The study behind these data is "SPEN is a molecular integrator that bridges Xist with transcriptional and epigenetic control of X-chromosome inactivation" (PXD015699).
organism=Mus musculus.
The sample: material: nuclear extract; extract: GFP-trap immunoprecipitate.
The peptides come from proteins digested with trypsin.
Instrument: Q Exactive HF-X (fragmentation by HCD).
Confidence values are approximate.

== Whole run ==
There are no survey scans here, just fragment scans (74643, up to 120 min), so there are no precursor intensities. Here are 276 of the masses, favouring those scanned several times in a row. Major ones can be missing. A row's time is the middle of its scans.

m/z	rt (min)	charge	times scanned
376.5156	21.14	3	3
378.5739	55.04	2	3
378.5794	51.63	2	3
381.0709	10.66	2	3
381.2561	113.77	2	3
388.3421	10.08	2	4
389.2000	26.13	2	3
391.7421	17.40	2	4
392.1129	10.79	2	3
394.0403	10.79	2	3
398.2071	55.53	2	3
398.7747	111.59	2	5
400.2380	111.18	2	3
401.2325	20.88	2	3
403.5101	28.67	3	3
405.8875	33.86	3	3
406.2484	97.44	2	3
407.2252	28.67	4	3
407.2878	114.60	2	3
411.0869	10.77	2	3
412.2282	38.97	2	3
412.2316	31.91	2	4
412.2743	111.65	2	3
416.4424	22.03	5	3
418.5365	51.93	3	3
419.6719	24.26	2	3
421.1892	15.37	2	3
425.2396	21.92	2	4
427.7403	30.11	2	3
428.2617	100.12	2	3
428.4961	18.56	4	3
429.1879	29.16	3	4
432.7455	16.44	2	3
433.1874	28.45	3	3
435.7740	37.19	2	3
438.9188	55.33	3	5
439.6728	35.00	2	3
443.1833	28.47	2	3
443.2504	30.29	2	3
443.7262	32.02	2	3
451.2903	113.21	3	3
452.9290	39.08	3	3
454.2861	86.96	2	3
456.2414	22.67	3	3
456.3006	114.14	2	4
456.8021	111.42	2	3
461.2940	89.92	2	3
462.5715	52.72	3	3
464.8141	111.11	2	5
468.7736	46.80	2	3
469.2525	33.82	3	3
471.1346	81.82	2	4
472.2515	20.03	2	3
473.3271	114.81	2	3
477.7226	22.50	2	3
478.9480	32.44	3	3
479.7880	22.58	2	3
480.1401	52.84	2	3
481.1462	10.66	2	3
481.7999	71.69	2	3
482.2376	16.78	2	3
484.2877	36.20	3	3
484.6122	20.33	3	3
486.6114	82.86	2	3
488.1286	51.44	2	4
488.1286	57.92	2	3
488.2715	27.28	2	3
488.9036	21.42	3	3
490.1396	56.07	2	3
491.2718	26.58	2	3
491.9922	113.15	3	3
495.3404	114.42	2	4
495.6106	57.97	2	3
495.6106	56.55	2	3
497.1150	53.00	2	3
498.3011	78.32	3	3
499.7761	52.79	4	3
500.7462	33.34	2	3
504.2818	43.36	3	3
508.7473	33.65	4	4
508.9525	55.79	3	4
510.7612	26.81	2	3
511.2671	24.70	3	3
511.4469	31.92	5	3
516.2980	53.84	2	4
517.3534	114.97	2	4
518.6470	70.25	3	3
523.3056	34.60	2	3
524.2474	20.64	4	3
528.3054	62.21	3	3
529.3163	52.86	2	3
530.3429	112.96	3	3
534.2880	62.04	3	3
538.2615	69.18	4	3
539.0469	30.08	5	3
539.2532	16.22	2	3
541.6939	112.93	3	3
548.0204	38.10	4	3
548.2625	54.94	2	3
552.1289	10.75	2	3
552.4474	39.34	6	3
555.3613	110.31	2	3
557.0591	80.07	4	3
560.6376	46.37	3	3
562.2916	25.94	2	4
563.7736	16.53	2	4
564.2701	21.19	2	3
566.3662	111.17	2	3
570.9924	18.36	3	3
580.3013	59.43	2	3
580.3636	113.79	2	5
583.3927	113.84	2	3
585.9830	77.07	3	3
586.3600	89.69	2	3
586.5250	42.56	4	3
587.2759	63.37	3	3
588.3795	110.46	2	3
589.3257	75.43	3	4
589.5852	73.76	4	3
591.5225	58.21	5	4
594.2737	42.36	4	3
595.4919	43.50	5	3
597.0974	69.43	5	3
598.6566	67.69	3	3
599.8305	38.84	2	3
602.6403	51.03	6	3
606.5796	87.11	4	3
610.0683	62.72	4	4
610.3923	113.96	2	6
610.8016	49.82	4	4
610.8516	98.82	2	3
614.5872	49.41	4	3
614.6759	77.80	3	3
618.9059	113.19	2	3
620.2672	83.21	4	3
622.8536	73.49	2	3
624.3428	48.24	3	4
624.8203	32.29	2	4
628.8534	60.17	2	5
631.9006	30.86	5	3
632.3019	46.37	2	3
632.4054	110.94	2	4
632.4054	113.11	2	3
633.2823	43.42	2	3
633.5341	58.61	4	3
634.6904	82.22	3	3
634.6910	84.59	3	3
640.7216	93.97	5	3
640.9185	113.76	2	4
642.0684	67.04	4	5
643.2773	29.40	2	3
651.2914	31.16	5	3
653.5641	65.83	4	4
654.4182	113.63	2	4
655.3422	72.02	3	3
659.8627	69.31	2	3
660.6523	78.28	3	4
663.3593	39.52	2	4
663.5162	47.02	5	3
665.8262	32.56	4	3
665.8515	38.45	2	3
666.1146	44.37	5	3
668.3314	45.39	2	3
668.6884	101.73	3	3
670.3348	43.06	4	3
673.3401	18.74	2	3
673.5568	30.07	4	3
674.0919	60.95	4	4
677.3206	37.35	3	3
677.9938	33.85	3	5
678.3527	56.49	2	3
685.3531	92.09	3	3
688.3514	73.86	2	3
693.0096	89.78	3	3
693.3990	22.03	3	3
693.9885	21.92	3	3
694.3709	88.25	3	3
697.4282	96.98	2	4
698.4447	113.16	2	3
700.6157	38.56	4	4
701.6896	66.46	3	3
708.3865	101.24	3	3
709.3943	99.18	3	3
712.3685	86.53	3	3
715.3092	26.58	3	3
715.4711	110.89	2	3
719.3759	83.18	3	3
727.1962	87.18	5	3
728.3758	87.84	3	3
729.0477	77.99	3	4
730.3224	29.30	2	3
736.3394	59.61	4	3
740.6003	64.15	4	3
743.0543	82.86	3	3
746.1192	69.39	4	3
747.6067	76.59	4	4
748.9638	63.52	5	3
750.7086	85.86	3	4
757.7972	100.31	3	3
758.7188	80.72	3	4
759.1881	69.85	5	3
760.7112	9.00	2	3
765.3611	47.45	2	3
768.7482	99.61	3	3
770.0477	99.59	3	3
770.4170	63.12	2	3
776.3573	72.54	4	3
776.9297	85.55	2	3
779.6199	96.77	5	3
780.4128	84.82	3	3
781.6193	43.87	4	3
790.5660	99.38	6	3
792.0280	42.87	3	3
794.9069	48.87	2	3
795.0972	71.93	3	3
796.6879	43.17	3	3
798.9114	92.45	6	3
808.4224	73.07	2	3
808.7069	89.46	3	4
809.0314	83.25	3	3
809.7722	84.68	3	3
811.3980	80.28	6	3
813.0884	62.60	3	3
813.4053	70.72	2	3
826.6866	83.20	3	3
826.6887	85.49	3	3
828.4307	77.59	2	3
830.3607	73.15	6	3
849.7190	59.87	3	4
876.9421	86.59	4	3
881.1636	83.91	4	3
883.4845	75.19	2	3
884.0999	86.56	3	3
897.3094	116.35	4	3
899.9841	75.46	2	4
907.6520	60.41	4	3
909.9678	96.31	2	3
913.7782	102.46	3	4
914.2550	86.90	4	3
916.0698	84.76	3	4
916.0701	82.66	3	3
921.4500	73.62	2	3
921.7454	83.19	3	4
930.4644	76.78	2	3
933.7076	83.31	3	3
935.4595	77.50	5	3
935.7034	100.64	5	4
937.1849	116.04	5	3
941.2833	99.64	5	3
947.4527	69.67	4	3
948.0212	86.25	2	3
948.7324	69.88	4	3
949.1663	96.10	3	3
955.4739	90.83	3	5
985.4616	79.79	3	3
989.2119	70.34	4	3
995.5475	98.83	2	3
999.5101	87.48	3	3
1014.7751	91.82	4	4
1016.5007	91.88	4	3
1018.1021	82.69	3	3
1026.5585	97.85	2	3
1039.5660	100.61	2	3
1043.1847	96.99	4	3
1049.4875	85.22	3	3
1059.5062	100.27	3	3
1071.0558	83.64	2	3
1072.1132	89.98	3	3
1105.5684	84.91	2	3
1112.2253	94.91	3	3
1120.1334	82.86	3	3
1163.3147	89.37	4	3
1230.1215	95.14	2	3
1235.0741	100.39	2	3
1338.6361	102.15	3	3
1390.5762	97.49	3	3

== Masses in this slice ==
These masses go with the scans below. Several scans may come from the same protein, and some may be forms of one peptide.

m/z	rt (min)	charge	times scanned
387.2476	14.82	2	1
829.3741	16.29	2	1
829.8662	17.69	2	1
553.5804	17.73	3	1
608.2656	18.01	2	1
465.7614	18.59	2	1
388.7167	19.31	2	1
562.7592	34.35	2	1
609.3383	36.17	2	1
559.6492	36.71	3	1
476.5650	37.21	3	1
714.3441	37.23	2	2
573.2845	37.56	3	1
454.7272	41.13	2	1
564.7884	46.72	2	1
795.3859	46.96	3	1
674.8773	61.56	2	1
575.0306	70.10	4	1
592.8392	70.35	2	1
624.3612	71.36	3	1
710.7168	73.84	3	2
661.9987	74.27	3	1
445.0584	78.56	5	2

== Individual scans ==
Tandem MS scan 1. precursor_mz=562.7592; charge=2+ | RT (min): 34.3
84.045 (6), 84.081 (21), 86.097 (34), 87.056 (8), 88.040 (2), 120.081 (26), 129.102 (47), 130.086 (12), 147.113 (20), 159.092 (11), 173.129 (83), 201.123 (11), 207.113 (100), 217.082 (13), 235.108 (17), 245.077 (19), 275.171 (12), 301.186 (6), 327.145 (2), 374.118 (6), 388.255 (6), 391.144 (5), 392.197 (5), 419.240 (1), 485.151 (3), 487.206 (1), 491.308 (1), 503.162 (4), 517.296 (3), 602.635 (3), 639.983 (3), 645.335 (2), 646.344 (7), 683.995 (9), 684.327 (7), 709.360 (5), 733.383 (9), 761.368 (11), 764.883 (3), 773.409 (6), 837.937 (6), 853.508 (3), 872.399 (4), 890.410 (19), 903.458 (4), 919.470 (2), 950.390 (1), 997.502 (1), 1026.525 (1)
First choice: SFEDEEIQK (0.99)
Source protein: A-kinase anchor protein 8 (Akap8, Q9DBR0)
Assigned peaks: 84.045 is imm E-18 | 84.081 is imm K-17 | 86.097 is imm L/I | 88.040 is imm D | 120.081 is imm F | 129.102 is y1-18 | 130.086 is y1-17 | 147.113 is y1 | 207.113 is a2 | 217.082 is int(ED-28) | 235.108 is b2 | 245.077 is int(ED) | 275.171 is y2 | 374.118 is int(EDE) | 388.255 is y3 | 487.206 is int(DEEI) | 503.162 is int(EDEE) | 517.296 is y4 | 646.344 is y5 | 761.368 is y6 | 872.399 is y7-18 | 890.410 is y7

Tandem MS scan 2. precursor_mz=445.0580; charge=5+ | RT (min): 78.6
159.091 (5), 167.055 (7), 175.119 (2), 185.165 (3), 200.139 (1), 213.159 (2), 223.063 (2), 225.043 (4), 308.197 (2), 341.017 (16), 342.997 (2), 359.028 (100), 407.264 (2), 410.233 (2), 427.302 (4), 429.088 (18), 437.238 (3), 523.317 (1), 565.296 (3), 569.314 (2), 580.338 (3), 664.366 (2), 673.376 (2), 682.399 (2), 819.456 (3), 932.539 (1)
First choice: VLPPLEQVWNLLHLEHKR (0.99)
Source protein: Lysine-specific demethylase 6B (Kdm6b, Q5NCY0)
Assigned peaks: 159.091 is imm W | 175.119 is y1 | 185.165 is a2 | 213.159 is b2 | 407.264 is b4 | 410.233 is y6^2 | 523.317 is y8^2 | 569.314 is y4 | 580.338 is y9^2 | 664.366 is y10-18^2 | 673.376 is y10^2 | 682.399 is y5 | 819.456 is y6 | 932.539 is y7

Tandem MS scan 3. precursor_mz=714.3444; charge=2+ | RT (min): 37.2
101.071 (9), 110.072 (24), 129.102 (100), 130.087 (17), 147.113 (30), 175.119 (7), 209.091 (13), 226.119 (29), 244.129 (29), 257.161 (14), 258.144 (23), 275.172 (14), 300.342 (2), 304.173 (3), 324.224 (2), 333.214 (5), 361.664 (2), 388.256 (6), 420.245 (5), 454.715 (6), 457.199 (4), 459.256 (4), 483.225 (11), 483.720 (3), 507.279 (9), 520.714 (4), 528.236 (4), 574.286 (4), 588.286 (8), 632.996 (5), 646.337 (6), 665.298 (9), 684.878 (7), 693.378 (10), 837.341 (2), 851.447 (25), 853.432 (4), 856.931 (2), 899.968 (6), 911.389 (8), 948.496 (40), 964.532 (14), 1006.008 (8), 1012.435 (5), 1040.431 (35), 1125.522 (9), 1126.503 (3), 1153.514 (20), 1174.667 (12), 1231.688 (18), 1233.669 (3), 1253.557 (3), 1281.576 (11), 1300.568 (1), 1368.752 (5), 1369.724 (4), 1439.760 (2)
Relative to scan 1, this peptide measures about 303.17 Da heavier. Recurring here: that scan's y1, y2, y3 and y5.
First choice: FRSFEDEEIQK (0.99)
Source protein: A-kinase anchor protein 8 (Akap8, Q9DBR0)
Assigned peaks: 101.071 is imm Q | 129.102 is y1-18 | 130.087 is y1-17 | 147.113 is y1 | 257.161 is y2-18 | 258.144 is y2-17 | 275.172 is y2 | 304.173 is b2 | 388.256 is y3 | 520.714 is b8^2 | 646.337 is y5 | 911.389 is b7 | 1012.435 is a8 | 1040.431 is b8 | 1125.522 is a9 | 1153.514 is b9 | 1281.576 is b10

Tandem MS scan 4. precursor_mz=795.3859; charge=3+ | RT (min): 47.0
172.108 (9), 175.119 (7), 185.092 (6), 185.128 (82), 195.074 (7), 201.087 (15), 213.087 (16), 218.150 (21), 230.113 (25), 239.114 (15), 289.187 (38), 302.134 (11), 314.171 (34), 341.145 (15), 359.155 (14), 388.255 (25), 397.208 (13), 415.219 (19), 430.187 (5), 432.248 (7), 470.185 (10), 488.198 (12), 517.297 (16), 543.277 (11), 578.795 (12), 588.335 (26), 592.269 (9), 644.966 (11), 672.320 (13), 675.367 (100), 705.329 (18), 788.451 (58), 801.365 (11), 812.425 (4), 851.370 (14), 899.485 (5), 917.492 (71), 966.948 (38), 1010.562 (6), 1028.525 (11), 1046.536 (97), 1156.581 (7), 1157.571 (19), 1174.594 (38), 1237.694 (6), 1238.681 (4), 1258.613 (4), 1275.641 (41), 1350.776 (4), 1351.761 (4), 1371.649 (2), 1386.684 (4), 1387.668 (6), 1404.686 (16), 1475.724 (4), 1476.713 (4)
First choice: none found
Some peaks fit a peptide that may have been co-isolated: LAETQEEISAEVAAK/2 at m/z 794.91, with 185.128 is b2 | 218.150 is y2 | 289.187 is y3 | 314.171 is b3 | 388.255 is y4 | 415.219 is b4 | 517.297 is y5 | 543.277 is b5 | 588.335 is y6 | 672.320 is b6 | 675.367 is y7 | 788.451 is y8 | 801.365 is b7 | 917.492 is y9 | 1046.536 is y10 | 1174.594 is y11 | 1275.641 is y12 | 1404.686 is y13 | 1475.724 is y14

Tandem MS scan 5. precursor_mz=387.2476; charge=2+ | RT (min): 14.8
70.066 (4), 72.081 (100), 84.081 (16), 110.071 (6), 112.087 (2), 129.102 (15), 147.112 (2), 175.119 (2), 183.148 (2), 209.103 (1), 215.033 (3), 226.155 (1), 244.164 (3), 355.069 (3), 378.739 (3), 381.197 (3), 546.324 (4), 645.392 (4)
First choice: KVSKSPK (0.98)
Source protein: Histone H1.3 (H1-3, P43277)
Assigned peaks: 70.066 is imm P | 72.081 is imm V | 84.081 is imm K-17 | 129.102 is y1-18 | 147.112 is y1 | 226.155 is y2-18 | 244.164 is y2 | 378.739 is parent-17^2 | 546.324 is y5 | 645.392 is y6

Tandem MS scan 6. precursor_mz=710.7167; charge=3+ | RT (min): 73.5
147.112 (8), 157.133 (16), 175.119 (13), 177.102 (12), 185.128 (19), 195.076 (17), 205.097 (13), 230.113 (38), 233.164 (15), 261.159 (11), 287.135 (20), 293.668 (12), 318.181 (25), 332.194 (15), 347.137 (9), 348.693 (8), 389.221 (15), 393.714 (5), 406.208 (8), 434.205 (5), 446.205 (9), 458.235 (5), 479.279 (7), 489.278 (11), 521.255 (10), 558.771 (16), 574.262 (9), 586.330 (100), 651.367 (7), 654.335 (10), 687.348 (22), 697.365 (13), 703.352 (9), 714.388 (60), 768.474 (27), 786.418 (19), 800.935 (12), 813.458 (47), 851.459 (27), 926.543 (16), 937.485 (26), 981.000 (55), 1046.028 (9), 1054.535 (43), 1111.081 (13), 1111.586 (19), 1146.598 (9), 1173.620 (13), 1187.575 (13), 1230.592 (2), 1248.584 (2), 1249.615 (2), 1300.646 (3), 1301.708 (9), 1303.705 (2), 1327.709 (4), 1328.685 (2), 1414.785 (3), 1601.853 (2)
First choice: no reliable match

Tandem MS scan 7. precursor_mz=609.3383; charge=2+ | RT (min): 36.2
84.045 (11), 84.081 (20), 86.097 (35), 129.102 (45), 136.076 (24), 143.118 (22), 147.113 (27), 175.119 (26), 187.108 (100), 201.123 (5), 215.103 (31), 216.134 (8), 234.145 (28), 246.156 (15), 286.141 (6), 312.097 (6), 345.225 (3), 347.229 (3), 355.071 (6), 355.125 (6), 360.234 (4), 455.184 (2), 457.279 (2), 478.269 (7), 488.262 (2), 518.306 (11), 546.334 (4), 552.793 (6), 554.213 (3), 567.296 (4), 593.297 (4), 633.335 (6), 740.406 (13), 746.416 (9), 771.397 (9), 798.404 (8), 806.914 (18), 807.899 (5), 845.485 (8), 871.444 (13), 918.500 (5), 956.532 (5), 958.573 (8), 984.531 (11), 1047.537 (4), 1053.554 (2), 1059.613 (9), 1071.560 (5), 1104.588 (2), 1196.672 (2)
First choice: INQRLDMLSK (0.99)
Source protein: A-kinase anchor protein 8 (Akap8, Q9DBR0)
Assigned peaks: 84.045 is imm Q-17 | 84.081 is imm K-17 | 86.097 is imm L/I | 129.102 is y1-18 | 147.113 is y1 | 216.134 is y2-18 | 234.145 is y2 | 347.229 is y3 | 478.269 is y4 | 552.793 is y9^2 | 593.297 is y5 | 740.406 is b6 | 871.444 is b7 | 956.532 is a8 | 984.531 is b8 | 1053.554 is b9-18 | 1071.560 is b9 | 1104.588 is y9
Probable second peptide in the scan: DVACGANHTLVLDSQKR/3 at m/z 609.64, with 175.119 is y1 | 215.103 is b2 | 286.141 is b3 | 518.306 is y4 | 633.335 is y5 | 746.416 is y6 | 845.485 is y7 | 958.573 is y8 | 1059.613 is y9 | 1196.672 is y10

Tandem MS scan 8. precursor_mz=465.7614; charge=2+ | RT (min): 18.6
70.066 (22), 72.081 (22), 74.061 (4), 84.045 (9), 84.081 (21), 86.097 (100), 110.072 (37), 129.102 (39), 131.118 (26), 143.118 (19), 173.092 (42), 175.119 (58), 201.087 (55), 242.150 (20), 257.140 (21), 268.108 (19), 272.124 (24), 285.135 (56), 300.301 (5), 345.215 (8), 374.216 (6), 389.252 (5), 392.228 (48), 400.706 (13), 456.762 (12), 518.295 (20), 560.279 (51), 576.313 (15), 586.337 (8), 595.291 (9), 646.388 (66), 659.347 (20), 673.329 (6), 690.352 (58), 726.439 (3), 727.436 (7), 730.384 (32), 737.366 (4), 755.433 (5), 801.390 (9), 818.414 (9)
First choice: FHKETLR (0.98)
Source protein: A-kinase anchor protein 8 (Akap8, Q9DBR0)
Assigned peaks: 74.061 is imm T | 84.045 is imm E-18 | 84.081 is imm K-17 | 86.097 is imm L/I | 110.072 is imm H | 175.119 is y1 | 257.140 is a2 | 285.135 is b2 | 389.252 is y3 | 392.228 is y6^2 | 456.762 is parent-18^2 | 518.295 is y4 | 646.388 is y5

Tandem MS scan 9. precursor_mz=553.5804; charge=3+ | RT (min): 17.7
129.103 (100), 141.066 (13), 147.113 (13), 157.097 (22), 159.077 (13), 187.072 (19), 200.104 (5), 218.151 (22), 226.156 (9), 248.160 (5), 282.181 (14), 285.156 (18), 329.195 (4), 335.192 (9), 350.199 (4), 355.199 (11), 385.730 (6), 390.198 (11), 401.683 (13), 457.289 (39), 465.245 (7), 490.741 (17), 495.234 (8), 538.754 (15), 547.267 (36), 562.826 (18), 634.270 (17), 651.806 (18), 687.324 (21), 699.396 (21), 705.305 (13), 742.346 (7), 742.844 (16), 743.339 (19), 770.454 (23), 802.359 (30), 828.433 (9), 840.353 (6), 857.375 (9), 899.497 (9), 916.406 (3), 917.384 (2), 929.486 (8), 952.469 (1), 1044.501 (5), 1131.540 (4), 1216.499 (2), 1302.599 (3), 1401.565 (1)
First choice: ADAGKDANNPAEN(+0.98)GDAK (0.98)
Source protein: Non-histone chromosomal protein HMG-17 (Hmgn2, P09602)
Assigned peaks: 129.103 is y1-18 | 147.113 is y1 | 159.077 is a2 | 187.072 is b2 | 218.151 is y2 | 390.198 is y4 | 401.683 is y8^2 | 634.270 is y6 | 705.305 is y7 | 743.339 is b8 | 802.359 is y8 | 840.353 is b9-17 | 857.375 is b9 | 916.406 is y9 | 1216.499 is y12

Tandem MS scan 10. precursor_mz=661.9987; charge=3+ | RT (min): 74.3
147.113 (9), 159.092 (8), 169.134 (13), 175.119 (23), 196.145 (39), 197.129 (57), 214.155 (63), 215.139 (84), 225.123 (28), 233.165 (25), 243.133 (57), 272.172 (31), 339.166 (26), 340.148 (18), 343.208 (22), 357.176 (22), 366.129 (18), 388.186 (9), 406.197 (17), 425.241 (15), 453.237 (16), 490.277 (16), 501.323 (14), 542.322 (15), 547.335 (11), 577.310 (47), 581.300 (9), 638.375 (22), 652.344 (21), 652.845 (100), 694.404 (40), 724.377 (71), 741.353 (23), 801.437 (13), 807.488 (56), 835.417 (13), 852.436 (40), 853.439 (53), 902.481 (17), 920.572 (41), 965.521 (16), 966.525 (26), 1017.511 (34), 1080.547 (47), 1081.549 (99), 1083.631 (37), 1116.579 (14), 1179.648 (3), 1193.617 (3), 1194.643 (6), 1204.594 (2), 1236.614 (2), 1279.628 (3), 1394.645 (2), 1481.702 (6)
First choice: ELFISDYVDTYHAAALR (0.99)
Source protein: Arginine-glutamic acid dipeptide repeats protein (Rere, Q80TZ9)
Assigned peaks: 175.119 is y1 | 215.139 is a2 | 225.123 is b2-18 | 243.133 is b2 | 366.129 is int(SDY) | 638.375 is y6 | 741.353 is y13^2 | 801.437 is y7 | 902.481 is y8 | 1017.511 is y9 | 1116.579 is y10 | 1481.702 is y13
Probable second peptide in the scan: QIDLQFSFAPR/2 at m/z 661.35, with 272.172 is y2 | 343.208 is y3 | 357.176 is b3 | 490.277 is y4 | 577.310 is y5 | 724.377 is y6 | 852.436 is y7 | 965.521 is y8 | 1080.547 is y9

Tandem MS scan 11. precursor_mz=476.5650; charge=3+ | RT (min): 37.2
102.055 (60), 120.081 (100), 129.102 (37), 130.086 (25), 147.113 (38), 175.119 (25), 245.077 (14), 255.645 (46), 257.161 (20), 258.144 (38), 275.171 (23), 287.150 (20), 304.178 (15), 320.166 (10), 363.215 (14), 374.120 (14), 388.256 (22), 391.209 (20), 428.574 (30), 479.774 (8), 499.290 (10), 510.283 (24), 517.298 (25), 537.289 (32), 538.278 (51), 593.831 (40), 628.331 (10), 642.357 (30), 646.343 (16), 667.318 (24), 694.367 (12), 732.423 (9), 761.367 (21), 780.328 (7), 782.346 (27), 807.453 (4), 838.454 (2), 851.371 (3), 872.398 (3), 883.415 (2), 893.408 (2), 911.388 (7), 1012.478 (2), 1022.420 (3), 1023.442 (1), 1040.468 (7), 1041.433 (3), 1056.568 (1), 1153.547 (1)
Same neutral mass as scan 3, at another charge and at about the same time. Shared peaks include that scan's b2, b7, y1, y2, y3 and y5.
First choice: FRSFEDEEIQK (0.99)
Source protein: A-kinase anchor protein 8 (Akap8, Q9DBR0)
Assigned peaks: 102.055 is imm E | 120.081 is imm F | 129.102 is y1-18 | 130.086 is y1-17 | 147.113 is y1 | 245.077 is int(ED) | 257.161 is y2-18 | 258.144 is y2-17 | 275.171 is y2 | 287.150 is b2-17 | 304.178 is b2 | 363.215 is a3 | 374.120 is int(EDE) | 388.256 is y3 | 391.209 is b3 | 499.290 is y4-18 | 510.283 is a4 | 517.298 is y4 | 538.278 is b4 | 628.331 is y5-18 | 646.343 is y5 | 667.318 is b5 | 761.367 is y6 | 782.346 is b6 | 872.398 is y7-18 | 911.388 is b7 | 1022.420 is b8-18

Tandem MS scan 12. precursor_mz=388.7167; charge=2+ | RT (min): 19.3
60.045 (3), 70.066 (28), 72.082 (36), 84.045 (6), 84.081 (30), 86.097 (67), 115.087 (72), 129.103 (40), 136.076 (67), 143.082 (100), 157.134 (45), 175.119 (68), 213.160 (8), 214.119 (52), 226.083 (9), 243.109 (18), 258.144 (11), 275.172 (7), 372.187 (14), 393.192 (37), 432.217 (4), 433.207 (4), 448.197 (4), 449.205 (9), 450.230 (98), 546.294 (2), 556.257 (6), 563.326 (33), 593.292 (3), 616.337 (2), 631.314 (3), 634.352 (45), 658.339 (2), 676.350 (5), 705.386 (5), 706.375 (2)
First choice: AAAISTSR (0.99)
Source protein: Protein SDA1 homolog (Sdad1, Q80UZ2)
Assigned peaks: 60.045 is imm S | 86.097 is imm L/I | 115.087 is a2 | 143.082 is b2 | 175.119 is y1 | 214.119 is b3 | 432.217 is y4-18 | 433.207 is y4-17 | 450.230 is y4 | 546.294 is y5-17 | 616.337 is y6-18 | 634.352 is y6 | 705.386 is y7

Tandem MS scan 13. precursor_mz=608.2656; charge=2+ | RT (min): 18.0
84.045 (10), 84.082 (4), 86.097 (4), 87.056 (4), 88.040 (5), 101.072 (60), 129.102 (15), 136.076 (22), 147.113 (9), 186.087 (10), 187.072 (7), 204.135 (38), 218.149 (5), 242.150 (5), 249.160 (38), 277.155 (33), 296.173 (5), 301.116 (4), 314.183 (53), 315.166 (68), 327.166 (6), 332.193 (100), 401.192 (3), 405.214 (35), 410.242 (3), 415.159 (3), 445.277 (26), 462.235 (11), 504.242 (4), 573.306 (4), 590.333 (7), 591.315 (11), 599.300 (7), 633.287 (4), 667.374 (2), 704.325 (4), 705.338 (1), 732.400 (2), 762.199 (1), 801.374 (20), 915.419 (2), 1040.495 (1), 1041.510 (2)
First choice: DANNPAENGDAK (0.99)
Source protein: Non-histone chromosomal protein HMG-17 (Hmgn2, P09602)
Assigned peaks: 84.045 is imm E-18 | 84.082 is imm K-17 | 87.056 is imm N | 88.040 is a1 | 129.102 is y1-18 | 147.113 is y1 | 187.072 is b2 | 218.149 is y2 | 301.116 is b3 | 315.166 is y3-18 | 401.192 is y8^2 | 415.159 is b4 | 504.242 is y5 | 633.287 is y6 | 704.325 is y7 | 801.374 is y8 | 915.419 is y9

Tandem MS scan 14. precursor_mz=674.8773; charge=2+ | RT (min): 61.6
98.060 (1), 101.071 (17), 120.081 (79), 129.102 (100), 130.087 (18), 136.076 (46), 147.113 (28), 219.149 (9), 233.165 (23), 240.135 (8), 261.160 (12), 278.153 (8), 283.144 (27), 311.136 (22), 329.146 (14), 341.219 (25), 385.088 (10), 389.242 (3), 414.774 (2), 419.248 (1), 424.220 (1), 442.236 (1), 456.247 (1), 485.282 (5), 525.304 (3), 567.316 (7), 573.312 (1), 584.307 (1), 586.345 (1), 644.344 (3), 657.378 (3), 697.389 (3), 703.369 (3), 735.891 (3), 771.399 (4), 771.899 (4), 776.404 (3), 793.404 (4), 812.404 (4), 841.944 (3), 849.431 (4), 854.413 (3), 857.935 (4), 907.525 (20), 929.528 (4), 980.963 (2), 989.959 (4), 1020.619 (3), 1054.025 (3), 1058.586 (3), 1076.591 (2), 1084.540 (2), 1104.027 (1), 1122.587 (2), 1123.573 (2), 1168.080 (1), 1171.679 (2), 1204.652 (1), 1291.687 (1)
First choice: EAQLPLLQDPPK (0.99)
Source protein: Zinc finger protein 512B (Zfp512b, B7ZCR6)
Assigned peaks: 101.071 is imm Q | 129.102 is y1-18 | 130.087 is y1-17 | 147.113 is y1 | 311.136 is b3-18 | 329.146 is b3 | 341.219 is y3 | 424.220 is b4-18 | 442.236 is b4 | 456.247 is y4 | 567.316 is int(PLLQD) | 584.307 is y5 | 697.389 is y6 | 907.525 is y8 | 1020.619 is y9

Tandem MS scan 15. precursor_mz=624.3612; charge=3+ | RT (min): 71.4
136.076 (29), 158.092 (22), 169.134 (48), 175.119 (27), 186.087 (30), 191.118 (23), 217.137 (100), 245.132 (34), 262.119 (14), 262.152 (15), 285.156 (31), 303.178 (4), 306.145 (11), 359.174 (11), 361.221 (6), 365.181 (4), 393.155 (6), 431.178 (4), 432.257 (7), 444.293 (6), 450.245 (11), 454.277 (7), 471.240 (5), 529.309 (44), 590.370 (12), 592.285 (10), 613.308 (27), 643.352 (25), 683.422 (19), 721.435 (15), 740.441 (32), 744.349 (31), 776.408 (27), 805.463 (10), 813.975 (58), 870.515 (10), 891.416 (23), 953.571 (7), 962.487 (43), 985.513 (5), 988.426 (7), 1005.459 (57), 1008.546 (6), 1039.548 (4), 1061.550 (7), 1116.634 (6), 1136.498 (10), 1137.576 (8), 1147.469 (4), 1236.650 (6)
First choice: MLFNSVLRQPQLGVLR (0.90)
Source protein: Denticleless protein homolog (Dtl, Q3TLR7)
Assigned peaks: 158.092 is y1-17 | 175.119 is y1 | 217.137 is a2 | 245.132 is b2 | 444.293 is y4 | 590.370 is y10^2 | 683.422 is y12^2 | 740.441 is y13^2 | 805.463 is y14-17^2 | 813.975 is y14^2 | 870.515 is y15^2
Probable second peptide in the scan: LMNFMYFQR/2 at m/z 625.30, with 303.178 is y2 | 359.174 is b3 | 450.245 is y3 | 613.308 is y4 | 744.349 is y5 | 891.416 is y6 | 1005.459 is y7 | 1136.498 is y8

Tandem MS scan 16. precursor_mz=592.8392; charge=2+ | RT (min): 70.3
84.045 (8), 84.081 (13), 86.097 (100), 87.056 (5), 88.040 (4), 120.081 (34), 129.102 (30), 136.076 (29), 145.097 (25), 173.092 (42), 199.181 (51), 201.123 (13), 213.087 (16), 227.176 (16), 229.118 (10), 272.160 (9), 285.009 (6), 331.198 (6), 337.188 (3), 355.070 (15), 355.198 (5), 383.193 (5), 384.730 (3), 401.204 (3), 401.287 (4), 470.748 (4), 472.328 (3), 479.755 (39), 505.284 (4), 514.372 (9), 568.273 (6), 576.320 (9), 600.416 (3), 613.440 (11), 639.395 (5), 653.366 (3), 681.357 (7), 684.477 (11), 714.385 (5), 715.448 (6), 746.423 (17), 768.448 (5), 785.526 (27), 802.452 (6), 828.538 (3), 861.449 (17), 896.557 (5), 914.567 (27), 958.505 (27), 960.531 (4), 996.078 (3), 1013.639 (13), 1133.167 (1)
First choice: ILPDGLANIMK (0.99)
Source protein: Lysine-specific demethylase 6B (Kdm6b, Q5NCY0)
Assigned peaks: 84.081 is imm K-17 | 86.097 is imm L/I | 87.056 is imm N | 88.040 is imm D | 129.102 is y1-18 | 199.181 is a2 | 227.176 is b2 | 383.193 is int(LPDG) | 470.748 is y9-18^2 | 479.755 is y9^2 | 505.284 is y4 | 568.273 is int(PDGLAN) | 576.320 is y5 | 746.423 is y7 | 861.449 is y8 | 958.505 is y9
Probable second peptide in the scan: TAVETAVLLLR/2 at m/z 593.36, with 173.092 is b2 | 272.160 is b3 | 401.204 is b4 | 401.287 is y3 | 514.372 is y4 | 613.440 is y5 | 684.477 is y6 | 785.526 is y7 | 914.567 is y8 | 1013.639 is y9

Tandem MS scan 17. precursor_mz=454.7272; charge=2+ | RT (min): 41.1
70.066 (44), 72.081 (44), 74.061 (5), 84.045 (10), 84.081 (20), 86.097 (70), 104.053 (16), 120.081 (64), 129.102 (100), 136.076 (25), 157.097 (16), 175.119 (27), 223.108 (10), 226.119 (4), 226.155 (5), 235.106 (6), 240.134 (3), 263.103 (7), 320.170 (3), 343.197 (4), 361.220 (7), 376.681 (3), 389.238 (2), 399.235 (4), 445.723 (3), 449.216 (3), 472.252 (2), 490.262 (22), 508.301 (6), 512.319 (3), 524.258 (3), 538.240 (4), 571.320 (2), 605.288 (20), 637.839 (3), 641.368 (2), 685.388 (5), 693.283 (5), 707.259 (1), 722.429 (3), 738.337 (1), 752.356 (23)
First choice: GVFDESVR (0.99)
Source protein: Integrator complex subunit 5 (Ints5, Q8CHT3)
Assigned peaks: 72.081 is imm V | 84.045 is imm E-18 | 120.081 is imm F | 129.102 is a2 | 157.097 is b2 | 175.119 is y1 | 235.106 is int(FD-28) | 263.103 is int(FD) | 361.220 is y3 | 376.681 is y6^2 | 445.723 is parent-18^2 | 472.252 is y4-18 | 490.262 is y4 | 605.288 is y5 | 752.356 is y6

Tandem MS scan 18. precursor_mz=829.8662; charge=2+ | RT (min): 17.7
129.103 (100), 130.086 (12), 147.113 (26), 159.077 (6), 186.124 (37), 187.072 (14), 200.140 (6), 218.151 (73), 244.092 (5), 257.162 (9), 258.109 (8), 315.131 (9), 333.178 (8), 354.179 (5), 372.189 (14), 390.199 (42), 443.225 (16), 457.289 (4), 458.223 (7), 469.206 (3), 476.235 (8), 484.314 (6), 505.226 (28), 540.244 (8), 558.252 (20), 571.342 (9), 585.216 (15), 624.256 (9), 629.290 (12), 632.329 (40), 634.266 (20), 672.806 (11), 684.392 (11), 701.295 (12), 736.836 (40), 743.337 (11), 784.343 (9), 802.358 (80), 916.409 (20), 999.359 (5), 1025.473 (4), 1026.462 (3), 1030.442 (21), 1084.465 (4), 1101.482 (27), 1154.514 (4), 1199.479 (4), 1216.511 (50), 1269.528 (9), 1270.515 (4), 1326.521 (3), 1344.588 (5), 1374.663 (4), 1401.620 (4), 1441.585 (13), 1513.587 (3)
Same neutral mass as scan 9, at another charge and at about the same time. Shared peaks include that scan's b8, y1, y2, y4, y6, y8, y9 and y12.
First choice: ADAGKDANNPAEN(+0.98)GDAK (0.99)
Source protein: Non-histone chromosomal protein HMG-17 (Hmgn2, P09602)
Assigned peaks: 129.103 is y1-18 | 130.086 is y1-17 | 147.113 is y1 | 159.077 is a2 | 186.124 is int(GK) | 187.072 is b2 | 200.140 is y2-18 | 218.151 is y2 | 244.092 is int(DAG) | 257.162 is int(AGK) | 258.109 is b3 | 315.131 is b4 | 333.178 is y3 | 372.189 is y4-18 | 390.199 is y4 | 443.225 is b5 | 469.206 is b10-17^2 | 505.226 is y5 | 540.244 is b6-18 | 558.252 is b6 | 585.216 is int(PAEN(+0.98)GD) | 629.290 is b7 | 634.266 is y6 | 672.806 is y13^2 | 736.836 is y15^2 | 743.337 is b8 | 784.343 is y8-18 | 802.358 is y8 | 916.409 is y9 | 1025.473 is b11 | 1030.442 is y10 | 1084.465 is y11-17 | 1101.482 is y11 | 1154.514 is b12 | 1199.479 is y12-17 | 1216.511 is y12 | 1269.528 is b13 | 1401.620 is y14 | 1441.585 is b15

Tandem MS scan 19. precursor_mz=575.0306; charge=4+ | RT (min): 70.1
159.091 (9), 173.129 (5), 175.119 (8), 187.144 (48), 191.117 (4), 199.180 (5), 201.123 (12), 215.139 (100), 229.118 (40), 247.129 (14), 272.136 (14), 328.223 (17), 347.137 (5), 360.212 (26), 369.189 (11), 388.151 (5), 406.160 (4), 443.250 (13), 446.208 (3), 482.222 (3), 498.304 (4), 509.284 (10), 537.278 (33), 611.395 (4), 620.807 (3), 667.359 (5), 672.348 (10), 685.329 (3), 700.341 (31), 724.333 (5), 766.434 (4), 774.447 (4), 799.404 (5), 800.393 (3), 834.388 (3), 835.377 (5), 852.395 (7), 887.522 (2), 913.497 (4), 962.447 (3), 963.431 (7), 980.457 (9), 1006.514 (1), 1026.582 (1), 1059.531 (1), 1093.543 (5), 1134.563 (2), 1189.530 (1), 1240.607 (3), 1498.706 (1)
First choice: RDPPAYVEEFLQQYNHYK (0.99)
Source protein: Protein SDA1 homolog (Sdad1, Q80UZ2)
Assigned peaks: 272.136 is b2 | 369.189 is b3 | 388.151 is int(EEF-18) | 406.160 is int(EEF) | 482.222 is y7-17^2 | 509.284 is a5 | 537.278 is b5 | 620.807 is y9^2 | 672.348 is a6 | 685.329 is y10^2 | 700.341 is b6 | 724.333 is y5 | 799.404 is b7 | 835.377 is y6-17 | 852.395 is y6 | 963.431 is y7-17 | 980.457 is y7 | 1093.543 is y8 | 1240.607 is y9 | 1498.706 is y11
Probable second peptide in the scan: VTMLRPKEDENSWFNLFVIHQNR/5 at m/z 575.50, with 175.119 is y1 | 201.123 is b2 | 667.359 is y5 | 766.434 is y6 | 913.497 is y7 | 1026.582 is y8

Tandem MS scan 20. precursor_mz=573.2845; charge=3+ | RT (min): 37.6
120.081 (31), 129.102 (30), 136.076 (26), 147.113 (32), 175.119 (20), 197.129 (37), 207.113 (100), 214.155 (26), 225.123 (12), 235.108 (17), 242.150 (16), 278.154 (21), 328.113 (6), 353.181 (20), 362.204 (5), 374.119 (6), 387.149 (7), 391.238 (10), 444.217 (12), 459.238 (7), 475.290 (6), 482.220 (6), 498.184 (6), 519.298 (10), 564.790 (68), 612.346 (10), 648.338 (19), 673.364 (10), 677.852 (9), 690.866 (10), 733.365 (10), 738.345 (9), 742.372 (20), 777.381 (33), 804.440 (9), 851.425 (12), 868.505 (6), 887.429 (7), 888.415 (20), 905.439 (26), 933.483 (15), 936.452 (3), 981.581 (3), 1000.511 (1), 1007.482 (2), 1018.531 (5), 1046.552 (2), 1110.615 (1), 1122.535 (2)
Compared with scan 1, this peptide measures about 593.33 Da heavier. Shared peaks include scan 1's b2 and y1. Shifted by that mass: that scan's y2 to 868.505 (y7 here), y3 to 981.581 (y8 here).
First choice: SFEDEEIQKHLQSK (0.99)
Source protein: A-kinase anchor protein 8 (Akap8, Q9DBR0)
Assigned peaks: 120.081 is imm F | 129.102 is y1-18 | 147.113 is y1 | 207.113 is a2 | 235.108 is b2 | 362.204 is y3 | 374.119 is int(EDE) | 475.290 is y4 | 612.346 is y5 | 677.852 is y11^2 | 733.365 is y12-18^2 | 742.372 is y12^2 | 868.505 is y7 | 981.581 is y8

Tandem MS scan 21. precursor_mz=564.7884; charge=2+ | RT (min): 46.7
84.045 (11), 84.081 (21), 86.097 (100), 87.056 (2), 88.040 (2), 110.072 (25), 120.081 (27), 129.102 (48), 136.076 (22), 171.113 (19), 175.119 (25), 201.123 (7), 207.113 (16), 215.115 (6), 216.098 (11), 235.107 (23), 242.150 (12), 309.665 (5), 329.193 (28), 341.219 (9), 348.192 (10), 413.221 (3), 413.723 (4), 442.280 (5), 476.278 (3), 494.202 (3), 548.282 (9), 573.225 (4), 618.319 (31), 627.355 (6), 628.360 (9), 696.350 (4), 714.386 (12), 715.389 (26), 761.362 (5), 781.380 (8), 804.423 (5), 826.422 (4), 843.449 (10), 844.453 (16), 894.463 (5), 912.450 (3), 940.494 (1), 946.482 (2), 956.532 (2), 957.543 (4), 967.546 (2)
First choice: SFLYPGTSTR (0.90)
Source protein: Denticleless protein homolog (Dtl, Q3TLR7)
Assigned peaks: 86.097 is imm L/I | 120.081 is imm F | 136.076 is imm Y | 175.119 is y1 | 207.113 is a2 | 235.107 is b2 | 309.665 is y6^2 | 348.192 is b3 | 618.319 is y6 | 781.380 is y7 | 894.463 is y8

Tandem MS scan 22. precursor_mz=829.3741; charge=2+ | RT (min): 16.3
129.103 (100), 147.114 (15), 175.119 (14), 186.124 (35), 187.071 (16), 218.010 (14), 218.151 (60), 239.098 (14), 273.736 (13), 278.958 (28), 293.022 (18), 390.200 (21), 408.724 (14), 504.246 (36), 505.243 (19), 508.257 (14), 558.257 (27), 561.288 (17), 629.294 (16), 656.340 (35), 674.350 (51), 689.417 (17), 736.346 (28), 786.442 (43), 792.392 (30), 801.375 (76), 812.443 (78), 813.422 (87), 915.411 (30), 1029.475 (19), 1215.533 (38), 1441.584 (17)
Relative to scan 18, the neutral mass is about 0.98 Da lighter. The peaks in common include that scan's b2, b6, b7, y1, y2 and y4. Shifted by that mass: that scan's y5 to 504.246, y8 to 801.375, y9 to 915.411, y10 to 1029.475, y12 to 1215.533.
First choice: ADAGKDANNPAENGDAK (0.99)
Source protein: Non-histone chromosomal protein HMG-17 (Hmgn2, P09602)
Assigned peaks: 129.103 is y1-18 | 147.114 is y1 | 187.071 is b2 | 218.151 is y2 | 390.200 is y4 | 504.246 is y5 | 558.257 is b6 | 629.294 is b7 | 736.346 is y15^2 | 801.375 is y8 | 915.411 is y9 | 1029.475 is y10 | 1215.533 is y12

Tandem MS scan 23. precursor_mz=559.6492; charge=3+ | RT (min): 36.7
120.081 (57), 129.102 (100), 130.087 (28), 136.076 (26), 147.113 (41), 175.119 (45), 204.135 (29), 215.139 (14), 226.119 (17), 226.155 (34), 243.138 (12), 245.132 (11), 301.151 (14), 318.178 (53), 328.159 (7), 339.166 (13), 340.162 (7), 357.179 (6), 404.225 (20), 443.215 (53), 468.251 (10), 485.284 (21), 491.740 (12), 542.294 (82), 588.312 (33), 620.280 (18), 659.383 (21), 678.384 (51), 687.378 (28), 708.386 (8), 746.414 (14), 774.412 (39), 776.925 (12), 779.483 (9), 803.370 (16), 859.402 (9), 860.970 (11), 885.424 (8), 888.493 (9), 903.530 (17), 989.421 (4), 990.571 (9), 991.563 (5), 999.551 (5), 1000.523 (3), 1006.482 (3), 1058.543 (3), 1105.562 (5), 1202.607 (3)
First choice: RGSISSVSPKPLSSFK (0.90)
Source protein: Denticleless protein homolog (Dtl, Q3TLR7)
Assigned peaks: 120.081 is imm F | 129.102 is y1-18 | 130.087 is y1-17 | 147.113 is y1 | 588.312 is b6 | 659.383 is a7 | 678.384 is y6 | 687.378 is b7 | 746.414 is a8 | 774.412 is b8 | 903.530 is y8 | 990.571 is y9 | 999.551 is b10

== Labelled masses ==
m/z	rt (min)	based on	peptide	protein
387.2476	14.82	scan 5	KVSKSPK	H1-3
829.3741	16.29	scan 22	ADAGKDANNPAENGDAK	Hmgn2
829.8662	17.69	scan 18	ADAGKDANNPAEN(+0.98)GDAK	Hmgn2
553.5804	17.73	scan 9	ADAGKDANNPAEN(+0.98)GDAK	Hmgn2
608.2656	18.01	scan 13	DANNPAENGDAK	Hmgn2
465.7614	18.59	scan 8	FHKETLR	Akap8
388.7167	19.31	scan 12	AAAISTSR	Sdad1
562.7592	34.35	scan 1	SFEDEEIQK	Akap8
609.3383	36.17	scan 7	INQRLDMLSK	Akap8
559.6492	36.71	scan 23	RGSISSVSPKPLSSFK	Dtl
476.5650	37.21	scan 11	FRSFEDEEIQK	Akap8
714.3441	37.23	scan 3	FRSFEDEEIQK	Akap8
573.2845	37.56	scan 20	SFEDEEIQKHLQSK	Akap8
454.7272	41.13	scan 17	GVFDESVR	Ints5
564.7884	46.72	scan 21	SFLYPGTSTR	Dtl
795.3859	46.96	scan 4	not assigned	-
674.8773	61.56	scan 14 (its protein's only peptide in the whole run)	EAQLPLLQDPPK	Zfp512b (rests on one peptide)
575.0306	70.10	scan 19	RDPPAYVEEFLQQYNHYK	Sdad1
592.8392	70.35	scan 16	ILPDGLANIMK	Kdm6b
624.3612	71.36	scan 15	MLFNSVLRQPQLGVLR	Dtl
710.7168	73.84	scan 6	not assigned	-
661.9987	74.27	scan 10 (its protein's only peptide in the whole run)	ELFISDYVDTYHAAALR	Rere (rests on one peptide)
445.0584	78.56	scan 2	VLPPLEQVWNLLHLEHKR	Kdm6b

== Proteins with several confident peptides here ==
- Scans 1, 3, 7, 8, 11 and 20: 5 peptides of A-kinase anchor protein 8 (Akap8, Q9DBR0). These scans cover residues 96-105 and 394-416 of its 687 residues.
- Scans 2 and 16: 2 peptides of Lysine-specific demethylase 6B (Kdm6b, Q5NCY0). These scans cover residues 169-186 and 692-702 of its 1641 residues.
- Scans 9, 13, 18 and 22: 2 peptides of Non-histone chromosomal protein HMG-17 (Hmgn2, P09602). These scans cover residues 60-76 of its 90 residues.
- Scans 12 and 19: 2 peptides of Protein SDA1 homolog (Sdad1, Q80UZ2). These scans cover residues 22-39 and 542-549 of its 687 residues.
- Scans 15, 21 and 23: 3 peptides of Denticleless protein homolog (Dtl, Q3TLR7). These scans cover residues 1-16, 261-270 and 482-497 of its 729 residues.